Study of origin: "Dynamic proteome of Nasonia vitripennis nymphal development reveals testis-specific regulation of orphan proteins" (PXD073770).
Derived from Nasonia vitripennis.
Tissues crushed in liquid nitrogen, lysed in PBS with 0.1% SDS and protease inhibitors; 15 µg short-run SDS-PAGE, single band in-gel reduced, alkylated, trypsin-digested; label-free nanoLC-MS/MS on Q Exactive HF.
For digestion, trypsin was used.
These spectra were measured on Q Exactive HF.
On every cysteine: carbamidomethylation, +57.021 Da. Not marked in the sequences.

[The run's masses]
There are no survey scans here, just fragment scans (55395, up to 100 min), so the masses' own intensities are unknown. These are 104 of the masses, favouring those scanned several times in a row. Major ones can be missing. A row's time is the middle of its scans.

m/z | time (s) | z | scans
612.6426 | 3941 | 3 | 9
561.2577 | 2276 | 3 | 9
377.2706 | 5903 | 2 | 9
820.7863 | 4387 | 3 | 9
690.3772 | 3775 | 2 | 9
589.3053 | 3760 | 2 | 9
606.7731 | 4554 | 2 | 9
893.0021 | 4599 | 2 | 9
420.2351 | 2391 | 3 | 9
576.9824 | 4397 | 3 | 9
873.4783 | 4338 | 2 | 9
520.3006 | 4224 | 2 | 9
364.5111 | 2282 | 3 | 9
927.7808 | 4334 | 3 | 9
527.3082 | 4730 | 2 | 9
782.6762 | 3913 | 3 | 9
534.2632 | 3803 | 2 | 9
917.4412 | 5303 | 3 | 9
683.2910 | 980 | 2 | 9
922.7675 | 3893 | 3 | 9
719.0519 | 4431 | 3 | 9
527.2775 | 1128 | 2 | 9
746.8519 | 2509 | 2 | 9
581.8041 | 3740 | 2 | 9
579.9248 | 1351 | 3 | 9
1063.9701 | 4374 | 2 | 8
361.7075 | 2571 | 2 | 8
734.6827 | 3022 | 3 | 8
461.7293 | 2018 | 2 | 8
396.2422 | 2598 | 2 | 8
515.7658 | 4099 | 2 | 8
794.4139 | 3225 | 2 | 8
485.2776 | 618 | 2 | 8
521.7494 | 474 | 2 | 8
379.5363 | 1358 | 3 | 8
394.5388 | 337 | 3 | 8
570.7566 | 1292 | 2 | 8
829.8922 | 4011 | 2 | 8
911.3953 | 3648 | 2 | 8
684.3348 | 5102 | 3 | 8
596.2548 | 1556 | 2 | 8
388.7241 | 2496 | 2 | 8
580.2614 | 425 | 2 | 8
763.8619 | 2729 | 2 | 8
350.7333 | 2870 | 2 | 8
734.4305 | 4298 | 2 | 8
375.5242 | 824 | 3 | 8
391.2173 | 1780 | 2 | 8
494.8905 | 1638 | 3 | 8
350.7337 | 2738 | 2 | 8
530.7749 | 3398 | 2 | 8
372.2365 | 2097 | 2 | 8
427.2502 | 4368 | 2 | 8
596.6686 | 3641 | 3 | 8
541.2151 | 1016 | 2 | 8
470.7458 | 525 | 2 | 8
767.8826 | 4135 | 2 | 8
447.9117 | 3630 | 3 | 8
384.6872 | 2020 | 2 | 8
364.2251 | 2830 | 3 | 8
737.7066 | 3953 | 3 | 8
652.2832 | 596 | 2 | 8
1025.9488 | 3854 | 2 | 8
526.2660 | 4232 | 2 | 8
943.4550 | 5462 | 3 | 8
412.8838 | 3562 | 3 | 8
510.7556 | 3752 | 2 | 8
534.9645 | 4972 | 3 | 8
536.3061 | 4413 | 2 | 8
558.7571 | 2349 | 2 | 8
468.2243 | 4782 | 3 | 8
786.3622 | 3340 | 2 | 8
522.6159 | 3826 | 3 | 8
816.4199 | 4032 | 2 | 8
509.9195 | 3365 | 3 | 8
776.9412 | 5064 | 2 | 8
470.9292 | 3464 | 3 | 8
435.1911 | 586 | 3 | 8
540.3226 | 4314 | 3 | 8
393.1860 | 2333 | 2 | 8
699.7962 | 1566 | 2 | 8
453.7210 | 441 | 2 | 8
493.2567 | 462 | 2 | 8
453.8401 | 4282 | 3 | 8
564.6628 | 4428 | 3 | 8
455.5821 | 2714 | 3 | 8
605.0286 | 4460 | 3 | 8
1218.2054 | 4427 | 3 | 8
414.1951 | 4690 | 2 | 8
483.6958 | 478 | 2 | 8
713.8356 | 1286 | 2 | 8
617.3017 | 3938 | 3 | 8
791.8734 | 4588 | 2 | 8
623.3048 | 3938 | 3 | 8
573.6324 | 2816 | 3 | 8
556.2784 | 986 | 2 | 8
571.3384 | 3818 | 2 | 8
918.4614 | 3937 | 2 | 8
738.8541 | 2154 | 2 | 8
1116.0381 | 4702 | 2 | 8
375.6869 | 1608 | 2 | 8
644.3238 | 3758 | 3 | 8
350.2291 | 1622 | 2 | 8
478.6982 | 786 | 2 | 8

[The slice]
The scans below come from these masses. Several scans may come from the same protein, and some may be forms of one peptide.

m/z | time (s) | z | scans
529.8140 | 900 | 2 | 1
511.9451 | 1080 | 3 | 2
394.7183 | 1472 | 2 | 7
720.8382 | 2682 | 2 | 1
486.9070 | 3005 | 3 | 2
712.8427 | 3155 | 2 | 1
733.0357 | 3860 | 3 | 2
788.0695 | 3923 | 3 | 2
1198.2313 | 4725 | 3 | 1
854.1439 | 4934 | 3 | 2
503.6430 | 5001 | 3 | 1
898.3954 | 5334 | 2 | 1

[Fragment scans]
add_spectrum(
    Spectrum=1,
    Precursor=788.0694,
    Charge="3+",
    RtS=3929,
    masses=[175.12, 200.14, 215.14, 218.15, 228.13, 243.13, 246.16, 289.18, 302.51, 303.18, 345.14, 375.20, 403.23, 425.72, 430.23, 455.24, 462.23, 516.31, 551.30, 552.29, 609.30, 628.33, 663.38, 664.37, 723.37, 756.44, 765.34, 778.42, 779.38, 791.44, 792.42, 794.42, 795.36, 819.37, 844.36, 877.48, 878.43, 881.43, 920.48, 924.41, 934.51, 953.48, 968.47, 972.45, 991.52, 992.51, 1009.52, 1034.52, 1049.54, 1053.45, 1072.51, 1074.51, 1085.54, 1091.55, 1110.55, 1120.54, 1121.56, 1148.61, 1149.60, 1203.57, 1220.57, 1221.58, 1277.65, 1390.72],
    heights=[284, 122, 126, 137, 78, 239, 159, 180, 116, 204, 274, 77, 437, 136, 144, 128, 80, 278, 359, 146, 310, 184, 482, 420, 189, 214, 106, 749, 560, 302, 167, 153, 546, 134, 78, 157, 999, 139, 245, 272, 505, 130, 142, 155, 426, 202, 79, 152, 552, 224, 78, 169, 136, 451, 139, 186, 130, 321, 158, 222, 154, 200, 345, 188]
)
Proposed peptides:
1. AASDIEEQKIEVDGVNINYVR | 99%
From: AB hydrolase-1 domain-containing protein (100119762, A0A7M7HCX3)
Ions assigned: y1 = 175.12 | y4 = 551.30 | y5 = 664.37 | y6 = 778.42 | y7 = 877.48 | y8 = 934.51 | y9 = 1049.54 | y10 = 1148.61 | y11 = 1277.65 | y12 = 1390.72 | y17++ = 1009.52 | y19++ = 1110.55 | b4 = 345.14 | b8 = 844.36 | b9 = 972.45 | b10 = 1085.54

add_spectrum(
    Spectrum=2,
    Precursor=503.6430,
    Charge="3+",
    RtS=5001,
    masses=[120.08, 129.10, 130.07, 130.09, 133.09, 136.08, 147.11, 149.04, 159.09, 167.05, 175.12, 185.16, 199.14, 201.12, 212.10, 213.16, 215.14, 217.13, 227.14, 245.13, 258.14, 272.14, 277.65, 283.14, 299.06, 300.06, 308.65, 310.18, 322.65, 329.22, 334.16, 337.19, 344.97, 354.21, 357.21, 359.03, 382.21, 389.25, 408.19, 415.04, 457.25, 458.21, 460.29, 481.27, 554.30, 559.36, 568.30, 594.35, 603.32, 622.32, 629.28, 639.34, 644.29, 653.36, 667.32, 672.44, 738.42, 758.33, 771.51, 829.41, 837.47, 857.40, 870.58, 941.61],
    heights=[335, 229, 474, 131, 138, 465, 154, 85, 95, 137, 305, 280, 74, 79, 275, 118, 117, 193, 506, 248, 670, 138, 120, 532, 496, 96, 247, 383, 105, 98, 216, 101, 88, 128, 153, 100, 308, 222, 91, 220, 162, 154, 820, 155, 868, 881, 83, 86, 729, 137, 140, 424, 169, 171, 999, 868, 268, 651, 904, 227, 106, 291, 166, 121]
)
Proposed peptides:
1. SGLVPNAVVLVATIR | 99%
From: C-1-tetrahydrofolate synthase, cytoplasmic (A0A7M7QCK2)
Ions assigned: y1 = 175.12 | y3 = 389.25 | y4 = 460.29 | y5 = 559.36 | y6 = 672.44 | y7 = 771.51 | y8 = 870.58 | y9 = 941.61 | b3 = 258.14 | b4 = 357.21 | b6 = 568.30 | b7 = 639.34 | b8 = 738.42 | b9 = 837.47 | b7-NH3 = 622.32 | a4 = 329.22 | int. PNA = 283.14 | int. VPNA = 382.21 | int. PNAVV = 481.27
Probably mixed in: RDWWNVVPFYK [z=3] - y1 = 147.11 | b2 = 272.14 | y2 = 310.18 | y3 = 457.25 | b3 = 458.21 | y4 = 554.30 | y5 = 653.36 | b5 = 758.33 | b6 = 857.40

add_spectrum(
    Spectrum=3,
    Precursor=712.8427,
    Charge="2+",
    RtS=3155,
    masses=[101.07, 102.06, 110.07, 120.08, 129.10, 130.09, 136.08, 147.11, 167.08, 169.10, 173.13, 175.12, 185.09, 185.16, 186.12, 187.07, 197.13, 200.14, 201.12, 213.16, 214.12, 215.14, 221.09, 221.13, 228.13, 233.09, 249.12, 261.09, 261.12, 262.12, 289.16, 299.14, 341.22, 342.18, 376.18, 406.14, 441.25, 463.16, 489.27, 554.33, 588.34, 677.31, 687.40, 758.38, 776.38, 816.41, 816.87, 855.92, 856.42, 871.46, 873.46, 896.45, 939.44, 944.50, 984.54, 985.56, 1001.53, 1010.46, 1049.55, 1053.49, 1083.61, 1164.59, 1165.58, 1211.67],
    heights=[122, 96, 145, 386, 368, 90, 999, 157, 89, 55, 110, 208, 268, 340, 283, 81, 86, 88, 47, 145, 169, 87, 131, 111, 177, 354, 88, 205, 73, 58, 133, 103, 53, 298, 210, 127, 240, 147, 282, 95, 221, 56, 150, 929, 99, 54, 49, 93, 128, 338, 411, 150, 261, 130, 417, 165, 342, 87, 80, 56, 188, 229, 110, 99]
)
Proposed peptides:
1. EMYGAGEVVLNDK | 99%
From: C-1-tetrahydrofolate synthase, cytoplasmic (A0A7M7QCK2)
Ions assigned: y1 = 147.11 | y3 = 376.18 | y4 = 489.27 | y5 = 588.34 | y6 = 687.40 | y8 = 873.46 | y9 = 944.50 | y10 = 1001.53 | y11 = 1164.59 | b2 = 261.09 | y1-H2O = 129.10 | y1-NH3 = 130.09 | b3-H2O = 406.14 | b4-H2O = 463.16 | a1 = 102.06 | a2 = 233.09 | immonium Y = 136.08
Probably mixed in: NVQVLLPSQAAER [z=2] - y1 = 175.12 | b2 = 214.12 | b3 = 342.18 | b4 = 441.25 | b5 = 554.33 | y7 = 758.38 | y8 = 871.46 | y9 = 984.54 | y10 = 1083.61 | y11 = 1211.67

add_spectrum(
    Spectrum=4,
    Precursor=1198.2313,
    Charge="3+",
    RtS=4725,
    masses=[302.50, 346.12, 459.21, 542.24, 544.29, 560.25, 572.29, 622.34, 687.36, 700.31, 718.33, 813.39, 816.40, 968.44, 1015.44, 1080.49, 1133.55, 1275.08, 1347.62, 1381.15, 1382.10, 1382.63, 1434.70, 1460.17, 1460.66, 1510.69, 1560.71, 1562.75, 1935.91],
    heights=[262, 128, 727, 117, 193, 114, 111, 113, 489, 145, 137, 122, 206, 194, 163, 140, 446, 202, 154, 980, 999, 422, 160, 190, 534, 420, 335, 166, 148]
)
Proposed peptides:
1. ITEDITGTPDDEVAQAAADEDTEFLKEPSAIGDK via the M+1 peak | 60%
From: Uncharacterized protein (103315718, A0A7M7H7N8), if the peptide is right
Ions assigned: y7 = 687.36 | y8 = 816.40 | y18 = 1935.91 | y18++ = 968.44 | y24++ = 1275.08 | y26++ = 1381.15 | y28++ = 1460.17 | y29++ = 1510.69 | b4 = 459.21 | b5 = 572.29 | b8-H2O = 813.39 | a5 = 544.29 | int. TED = 346.12

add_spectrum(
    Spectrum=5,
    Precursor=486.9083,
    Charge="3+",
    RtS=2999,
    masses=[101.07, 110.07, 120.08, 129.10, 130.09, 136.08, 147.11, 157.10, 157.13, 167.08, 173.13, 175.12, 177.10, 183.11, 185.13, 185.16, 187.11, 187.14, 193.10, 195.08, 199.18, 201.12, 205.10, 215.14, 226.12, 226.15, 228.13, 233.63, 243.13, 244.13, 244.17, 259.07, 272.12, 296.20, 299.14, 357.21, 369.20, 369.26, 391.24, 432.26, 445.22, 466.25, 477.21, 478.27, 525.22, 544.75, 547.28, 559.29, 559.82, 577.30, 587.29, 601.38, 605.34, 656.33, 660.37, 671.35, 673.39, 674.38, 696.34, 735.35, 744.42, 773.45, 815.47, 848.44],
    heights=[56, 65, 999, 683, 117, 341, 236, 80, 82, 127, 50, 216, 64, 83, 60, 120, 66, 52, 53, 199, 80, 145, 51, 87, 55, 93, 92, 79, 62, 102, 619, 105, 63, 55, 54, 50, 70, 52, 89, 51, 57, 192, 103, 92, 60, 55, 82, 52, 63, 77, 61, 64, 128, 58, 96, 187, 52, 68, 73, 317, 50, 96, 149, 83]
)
Proposed peptides:
1. FGYDKLPLCM[Oxidation]AK | 99%
From: C-1-tetrahydrofolate synthase, cytoplasmic (A0A7M7QCK2)
Ions assigned: y1 = 147.11 | y4 = 525.22 | y6 = 735.35 | y7 = 848.44 | y11++ = 656.33 | b2 = 205.10 | y1-H2O = 129.10 | y1-NH3 = 130.09 | y2-NH3 = 201.12 | y6-CH4SO = 671.35 | a2 = 177.10 | int. DKL = 357.21 | immonium F = 120.08 | immonium Y = 136.08

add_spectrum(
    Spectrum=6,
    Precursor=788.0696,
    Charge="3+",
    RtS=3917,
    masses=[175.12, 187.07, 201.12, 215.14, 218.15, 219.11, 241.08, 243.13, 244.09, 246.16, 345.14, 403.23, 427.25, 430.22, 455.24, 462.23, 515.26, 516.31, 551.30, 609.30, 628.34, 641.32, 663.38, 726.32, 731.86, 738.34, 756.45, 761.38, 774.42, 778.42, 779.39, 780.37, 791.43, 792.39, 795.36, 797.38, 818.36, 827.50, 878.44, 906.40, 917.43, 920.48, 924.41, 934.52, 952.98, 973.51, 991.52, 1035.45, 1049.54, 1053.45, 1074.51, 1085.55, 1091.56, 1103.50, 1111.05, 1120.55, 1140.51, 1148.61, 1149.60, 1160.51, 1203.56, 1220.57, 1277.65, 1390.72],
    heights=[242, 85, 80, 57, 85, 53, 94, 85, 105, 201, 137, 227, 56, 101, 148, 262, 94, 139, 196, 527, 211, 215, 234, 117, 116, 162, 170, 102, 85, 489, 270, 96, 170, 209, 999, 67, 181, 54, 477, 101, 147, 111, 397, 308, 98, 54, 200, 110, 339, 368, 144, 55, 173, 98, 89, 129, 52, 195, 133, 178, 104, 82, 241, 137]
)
Same precursor as scan 1 and at about the same time. Shared peaks include scan 1's y1, y4, y6, y8, y9, y10, y11 and y12.
Proposed peptides:
1. AASDIEEQKIEVDGVNINYVR | 99%
From: AB hydrolase-1 domain-containing protein (100119762, A0A7M7HCX3)
Ions assigned: y1 = 175.12 | y4 = 551.30 | y6 = 778.42 | y8 = 934.52 | y9 = 1049.54 | y10 = 1148.61 | y11 = 1277.65 | y12 = 1390.72 | y16++ = 952.98 | b4 = 345.14 | b10 = 1085.55 | y6-NH3 = 761.38

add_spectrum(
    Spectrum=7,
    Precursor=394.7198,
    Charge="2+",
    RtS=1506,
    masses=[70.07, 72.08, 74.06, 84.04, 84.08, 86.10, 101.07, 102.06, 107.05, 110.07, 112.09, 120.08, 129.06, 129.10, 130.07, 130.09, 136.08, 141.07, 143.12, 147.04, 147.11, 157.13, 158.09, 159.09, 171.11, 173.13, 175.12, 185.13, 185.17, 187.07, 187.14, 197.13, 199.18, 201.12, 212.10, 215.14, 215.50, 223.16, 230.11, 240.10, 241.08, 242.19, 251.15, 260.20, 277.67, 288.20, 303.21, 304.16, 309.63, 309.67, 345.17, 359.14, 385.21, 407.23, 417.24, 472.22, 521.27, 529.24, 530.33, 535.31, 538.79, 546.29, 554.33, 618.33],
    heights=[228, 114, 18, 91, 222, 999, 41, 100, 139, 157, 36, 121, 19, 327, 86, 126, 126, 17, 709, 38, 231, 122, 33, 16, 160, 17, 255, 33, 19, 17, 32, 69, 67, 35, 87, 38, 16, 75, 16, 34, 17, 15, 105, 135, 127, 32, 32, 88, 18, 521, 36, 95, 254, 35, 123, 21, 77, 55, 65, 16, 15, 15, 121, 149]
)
Proposed peptides:
1. GLPNM[Oxidation]IK | 99%
From: C-1-tetrahydrofolate synthase, cytoplasmic (A0A7M7QCK2)
Ions assigned: y1 = 147.11 | y2 = 260.20 | y3 = 407.23 | y4 = 521.27 | y5 = 618.33 | y5++ = 309.67 | b2 = 171.11 | b5 = 529.24 | y1-H2O = 129.10 | y1-NH3 = 130.09 | y2-H2O = 242.19 | y5-CH4SO = 554.33 | y5-CH4SO++ = 277.67 | a2 = 143.12 | int. PN = 212.10 | int. PNM[Oxidation] = 359.14 | int. LPNM[Oxidation] = 472.22 | immonium P = 70.07 | immonium K-NH3 = 84.08 | immonium L/I = 86.10

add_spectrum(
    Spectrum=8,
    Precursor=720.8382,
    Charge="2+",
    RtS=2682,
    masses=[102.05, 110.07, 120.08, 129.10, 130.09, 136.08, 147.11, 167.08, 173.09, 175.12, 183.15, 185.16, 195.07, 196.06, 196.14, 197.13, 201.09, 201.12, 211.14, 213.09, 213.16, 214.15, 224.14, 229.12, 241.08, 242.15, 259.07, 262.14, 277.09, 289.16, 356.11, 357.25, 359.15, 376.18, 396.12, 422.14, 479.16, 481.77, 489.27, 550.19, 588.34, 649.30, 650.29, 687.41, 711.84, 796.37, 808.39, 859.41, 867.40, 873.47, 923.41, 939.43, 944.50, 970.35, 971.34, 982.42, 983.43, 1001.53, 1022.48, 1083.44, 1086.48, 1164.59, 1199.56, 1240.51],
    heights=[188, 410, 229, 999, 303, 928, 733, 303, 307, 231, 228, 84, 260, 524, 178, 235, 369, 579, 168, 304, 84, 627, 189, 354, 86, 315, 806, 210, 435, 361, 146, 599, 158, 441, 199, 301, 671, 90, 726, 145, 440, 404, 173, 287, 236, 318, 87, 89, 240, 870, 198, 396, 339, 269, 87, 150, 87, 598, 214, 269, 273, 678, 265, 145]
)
Compared with scan 3, this peptide measures about 15.99 Da heavier. Recurring here: that scan's y3, y4, y5, y6, y8, y9, y10 and y11. Moved by the same mass: scan 3's b2 to 277.09.
Proposed peptides:
1. EM[Oxidation]YGAGEVVLNDK | 99%
From: C-1-tetrahydrofolate synthase, cytoplasmic (A0A7M7QCK2)
Ions assigned: y1 = 147.11 | y2 = 262.14 | y3 = 376.18 | y4 = 489.27 | y5 = 588.34 | y6 = 687.41 | y8 = 873.47 | y9 = 944.50 | y10 = 1001.53 | y11 = 1164.59 | b2 = 277.09 | y1-H2O = 129.10 | y1-NH3 = 130.09 | y3-NH3 = 359.15 | b2-CH4SO = 213.09 | b2-H2O = 259.07 | b3-H2O = 422.14 | b4-H2O = 479.16 | b5-H2O = 550.19 | a1 = 102.05 | int. VL-CO = 185.16 | int. EV-CO = 201.12 | int. VL = 213.16 | int. EV = 229.12 | immonium Y = 136.08
Probably mixed in: QIIYDTEGM[Oxidation]LNK [z=2] - b2 = 242.15 | y7 = 808.39 | y8 = 923.41 | y9 = 1086.48 | y10 = 1199.56

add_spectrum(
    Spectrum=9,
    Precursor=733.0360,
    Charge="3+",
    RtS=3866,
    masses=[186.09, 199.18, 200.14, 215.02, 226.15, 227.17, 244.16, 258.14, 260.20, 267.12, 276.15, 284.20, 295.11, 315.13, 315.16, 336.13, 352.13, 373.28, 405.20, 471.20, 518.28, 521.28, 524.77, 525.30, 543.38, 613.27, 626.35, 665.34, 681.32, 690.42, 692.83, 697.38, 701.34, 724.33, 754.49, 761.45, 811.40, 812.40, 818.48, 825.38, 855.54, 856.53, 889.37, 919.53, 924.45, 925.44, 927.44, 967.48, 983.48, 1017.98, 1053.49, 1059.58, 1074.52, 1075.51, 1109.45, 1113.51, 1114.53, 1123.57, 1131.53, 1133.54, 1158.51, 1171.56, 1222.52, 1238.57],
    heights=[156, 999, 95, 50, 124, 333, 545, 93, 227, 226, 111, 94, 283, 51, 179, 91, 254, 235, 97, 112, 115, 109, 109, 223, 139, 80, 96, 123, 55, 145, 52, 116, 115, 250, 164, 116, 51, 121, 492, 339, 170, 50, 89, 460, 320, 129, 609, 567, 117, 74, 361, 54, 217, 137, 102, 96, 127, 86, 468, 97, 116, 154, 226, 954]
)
Proposed peptides:
1. KGEPLTADDFGM[Oxidation]TGAM[Oxidation]AVLLK | 99%
From: C-1-tetrahydrofolate synthase, cytoplasmic (A0A7M7QCK2)
Ions assigned: y2 = 260.20 | y3 = 373.28 | y5 = 543.38 | y6 = 690.42 | y7 = 761.45 | y8 = 818.48 | y9 = 919.53 | y11 = 1123.57 | b3 = 315.16 | b5 = 525.30 | b6 = 626.35 | b7 = 697.38 | b8 = 812.40 | b9 = 927.44 | b10 = 1074.52 | b11 = 1131.53 | y10-H2O++ = 524.77 | y11-CH4SO = 1059.58 | b11-H2O = 1113.51 | int. AVL = 284.20 | int. FGM[Oxidation] = 352.13

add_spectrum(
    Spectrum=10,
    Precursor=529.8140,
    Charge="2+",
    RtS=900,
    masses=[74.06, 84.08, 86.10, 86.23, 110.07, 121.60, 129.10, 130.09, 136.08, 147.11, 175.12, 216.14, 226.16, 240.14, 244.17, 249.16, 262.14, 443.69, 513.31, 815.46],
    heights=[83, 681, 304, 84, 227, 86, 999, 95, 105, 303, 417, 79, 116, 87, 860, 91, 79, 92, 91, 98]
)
Proposed peptides:
1. KSKTTTPAPK | 85%
2. KSAVQSTIPK | 10%
From: Uncharacterized protein (A0A7M7H9G3)
Ions assigned (top candidate): y1 = 147.11 | y2 = 244.17 | y5 = 513.31 | b2 = 216.14 | b8 = 815.46 | y1-H2O = 129.10 | y1-NH3 = 130.09 | y2-H2O = 226.16 | immonium T = 74.06 | immonium K-NH3 = 84.08

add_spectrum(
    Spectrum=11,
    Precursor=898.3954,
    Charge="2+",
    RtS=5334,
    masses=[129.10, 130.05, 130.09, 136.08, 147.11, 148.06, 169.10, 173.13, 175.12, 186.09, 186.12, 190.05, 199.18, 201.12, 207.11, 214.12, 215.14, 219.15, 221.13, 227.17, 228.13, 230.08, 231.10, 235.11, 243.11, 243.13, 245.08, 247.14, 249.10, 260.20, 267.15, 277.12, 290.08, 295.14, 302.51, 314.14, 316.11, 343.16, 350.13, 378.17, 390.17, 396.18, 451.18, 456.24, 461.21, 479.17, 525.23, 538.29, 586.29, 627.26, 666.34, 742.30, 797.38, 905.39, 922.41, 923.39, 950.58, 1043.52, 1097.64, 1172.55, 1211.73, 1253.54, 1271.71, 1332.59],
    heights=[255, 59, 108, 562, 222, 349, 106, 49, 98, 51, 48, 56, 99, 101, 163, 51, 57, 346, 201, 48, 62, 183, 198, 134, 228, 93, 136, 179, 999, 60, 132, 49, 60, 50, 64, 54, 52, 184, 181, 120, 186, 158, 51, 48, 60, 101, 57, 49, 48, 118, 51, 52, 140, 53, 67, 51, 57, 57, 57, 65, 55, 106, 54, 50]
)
Proposed peptides:
1. YADEFNSLANQFFTE | 99%
From: AB hydrolase-1 domain-containing protein (100119762, A0A7M7HCX3)
Ions assigned: y1 = 148.06 | y2 = 249.10 | y3 = 396.18 | b2 = 235.11 | b3 = 350.13 | b4 = 479.17 | b11 = 1253.54 | y1-H2O = 130.05 | y2-H2O = 231.10 | y3-H2O = 378.17 | y4-H2O = 525.23 | b8-H2O = 922.41 | b8-NH3 = 923.39 | a2 = 207.11 | a4 = 451.18 | int. SL-CO = 173.13 | int. SL = 201.12 | int. NQ = 243.11 | int. DE = 245.08 | int. FF-CO = 267.15 | int. EF = 277.12 | int. FF = 295.14 | int. ANQ = 314.14 | int. ADE = 316.11 | int. NQF = 390.17 | int. ANQF = 461.21 | immonium Y = 136.08

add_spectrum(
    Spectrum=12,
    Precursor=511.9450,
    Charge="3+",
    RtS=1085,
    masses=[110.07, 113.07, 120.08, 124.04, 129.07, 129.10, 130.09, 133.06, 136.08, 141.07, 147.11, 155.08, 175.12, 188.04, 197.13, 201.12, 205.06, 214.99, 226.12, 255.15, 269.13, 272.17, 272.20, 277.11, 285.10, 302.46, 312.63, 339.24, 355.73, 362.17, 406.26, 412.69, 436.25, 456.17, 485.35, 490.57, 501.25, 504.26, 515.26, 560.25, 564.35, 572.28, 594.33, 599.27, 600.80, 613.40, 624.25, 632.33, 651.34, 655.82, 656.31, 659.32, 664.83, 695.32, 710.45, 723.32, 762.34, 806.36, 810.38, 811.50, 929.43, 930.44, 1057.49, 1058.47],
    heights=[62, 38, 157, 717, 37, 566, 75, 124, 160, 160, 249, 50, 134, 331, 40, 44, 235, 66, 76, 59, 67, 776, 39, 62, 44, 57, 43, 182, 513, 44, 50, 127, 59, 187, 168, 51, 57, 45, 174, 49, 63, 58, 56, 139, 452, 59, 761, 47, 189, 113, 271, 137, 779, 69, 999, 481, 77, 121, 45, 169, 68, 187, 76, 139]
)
Proposed peptides:
1. M[Oxidation]HGGGPAVTPGAPLKK | 99%
From: C-1-tetrahydrofolate synthase, cytoplasmic (A0A7M7QCK2)
Ions assigned: y1 = 147.11 | y4 = 485.35 | y6 = 613.40 | y7 = 710.45 | y7++ = 355.73 | y8 = 811.50 | y8++ = 406.26 | b2 = 285.10 | b5 = 456.17 | b6++ = 277.11 | b7 = 624.25 | b7++ = 312.63 | b8 = 723.32 | b8++ = 362.17 | b9++ = 412.69 | y1-H2O = 129.10 | y1-NH3 = 130.09 | b8-CH4SO = 659.32 | b9-H2O = 806.36 | int. GPA = 226.12 | int. GGGP = 269.13 | int. PLK = 339.24 | int. PGAPL = 436.25 | int. PGAPLK = 564.35 | immonium H = 110.07

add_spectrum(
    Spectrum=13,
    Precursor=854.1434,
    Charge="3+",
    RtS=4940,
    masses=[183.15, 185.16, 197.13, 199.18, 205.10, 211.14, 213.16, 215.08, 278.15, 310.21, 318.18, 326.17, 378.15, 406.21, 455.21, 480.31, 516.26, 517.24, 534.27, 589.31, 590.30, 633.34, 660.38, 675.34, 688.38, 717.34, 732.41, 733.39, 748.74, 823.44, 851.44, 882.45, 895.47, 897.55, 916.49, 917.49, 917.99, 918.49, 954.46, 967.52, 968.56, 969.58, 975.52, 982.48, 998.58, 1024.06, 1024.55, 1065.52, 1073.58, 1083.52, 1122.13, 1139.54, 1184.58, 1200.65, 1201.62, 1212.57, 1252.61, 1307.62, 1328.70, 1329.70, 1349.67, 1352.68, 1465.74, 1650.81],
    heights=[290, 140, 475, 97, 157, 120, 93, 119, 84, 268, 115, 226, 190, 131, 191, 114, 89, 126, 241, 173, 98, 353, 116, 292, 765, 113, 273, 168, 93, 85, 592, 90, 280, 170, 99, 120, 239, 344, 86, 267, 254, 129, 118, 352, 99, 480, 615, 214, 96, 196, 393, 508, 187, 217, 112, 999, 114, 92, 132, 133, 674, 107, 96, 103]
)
Proposed peptides:
1. FGIPVIVAINAHQSDTPAELQLVK | 99%
From: C-1-tetrahydrofolate synthase, cytoplasmic (A0A7M7QCK2)
Ions assigned: y8 = 897.55 | y9 = 998.58 | y11 = 1200.65 | y12 = 1328.70 | y13 = 1465.74 | y13++ = 733.39 | y15 = 1650.81 | y16++ = 882.45 | y17++ = 917.99 | y18++ = 967.52 | y19++ = 1024.06 | y20++ = 1073.58 | y21++ = 1122.13 | b2 = 205.10 | b3 = 318.18 | b18++ = 916.49 | b16-H2O++ = 823.44 | int. IPV = 310.21 | int. PVIVA = 480.31 | y17++ isotope = 918.49 | y12 isotope = 1329.70
Probably mixed in: RGFEVVYMTEPIDEYVVQQMK [z=3] - y2 = 278.15 | y3 = 406.21 | y4 = 534.27 | b5 = 589.31 | y5 = 633.34 | b6 = 688.38 | y6 = 732.41 | b7 = 851.44 | y7 = 895.47 | b8 = 982.48 | b9 = 1083.52 | y9 = 1139.54 | b10 = 1212.57 | y10 = 1252.61 | y11 = 1349.67

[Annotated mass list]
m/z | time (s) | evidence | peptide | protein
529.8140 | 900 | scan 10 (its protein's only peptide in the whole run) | KSKTTTPAPK | Uncharacterized protein (A0A7M7H9G3) (rests on one peptide)
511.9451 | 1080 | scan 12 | M[Oxidation]HGGGPAVTPGAPLKK | C-1-tetrahydrofolate synthase, cytoplasmic (A0A7M7QCK2)
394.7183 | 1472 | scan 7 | GLPNM[Oxidation]IK | C-1-tetrahydrofolate synthase, cytoplasmic (A0A7M7QCK2)
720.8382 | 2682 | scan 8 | EM[Oxidation]YGAGEVVLNDK | C-1-tetrahydrofolate synthase, cytoplasmic (A0A7M7QCK2)
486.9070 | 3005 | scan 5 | FGYDKLPLCM[Oxidation]AK | C-1-tetrahydrofolate synthase, cytoplasmic (A0A7M7QCK2)
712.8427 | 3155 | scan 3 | EMYGAGEVVLNDK | C-1-tetrahydrofolate synthase, cytoplasmic (A0A7M7QCK2)
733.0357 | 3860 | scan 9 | KGEPLTADDFGM[Oxidation]TGAM[Oxidation]AVLLK | C-1-tetrahydrofolate synthase, cytoplasmic (A0A7M7QCK2)
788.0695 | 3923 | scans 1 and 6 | AASDIEEQKIEVDGVNINYVR | AB hydrolase-1 domain-containing protein (A0A7M7HCX3)
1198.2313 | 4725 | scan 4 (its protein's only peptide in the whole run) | ITEDITGTPDDEVAQAAADEDTEFLKEPSAIGDK via the M+1 peak (uncertain) | Uncharacterized protein (A0A7M7H7N8), if the peptide is right (rests on one peptide)
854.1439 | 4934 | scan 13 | FGIPVIVAINAHQSDTPAELQLVK | C-1-tetrahydrofolate synthase, cytoplasmic (A0A7M7QCK2)
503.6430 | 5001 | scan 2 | SGLVPNAVVLVATIR | C-1-tetrahydrofolate synthase, cytoplasmic (A0A7M7QCK2)
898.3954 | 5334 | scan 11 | YADEFNSLANQFFTE | AB hydrolase-1 domain-containing protein (A0A7M7HCX3)

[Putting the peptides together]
- Scans 1, 6 and 11: 2 peptides of AB hydrolase-1 domain-containing protein (100119762, A0A7M7HCX3). These scans cover residues 35-55 and 278-292 of its 292 residues.
- Scans 2, 3, 5, 7, 8, 9, 12 and 13: 7 peptides of C-1-tetrahydrofolate synthase, cytoplasmic (A0A7M7QCK2). These scans cover residues 612-632, 704-718, 722-737, 750-756, 764-787, 848-860 and 871-882 of its 951 residues.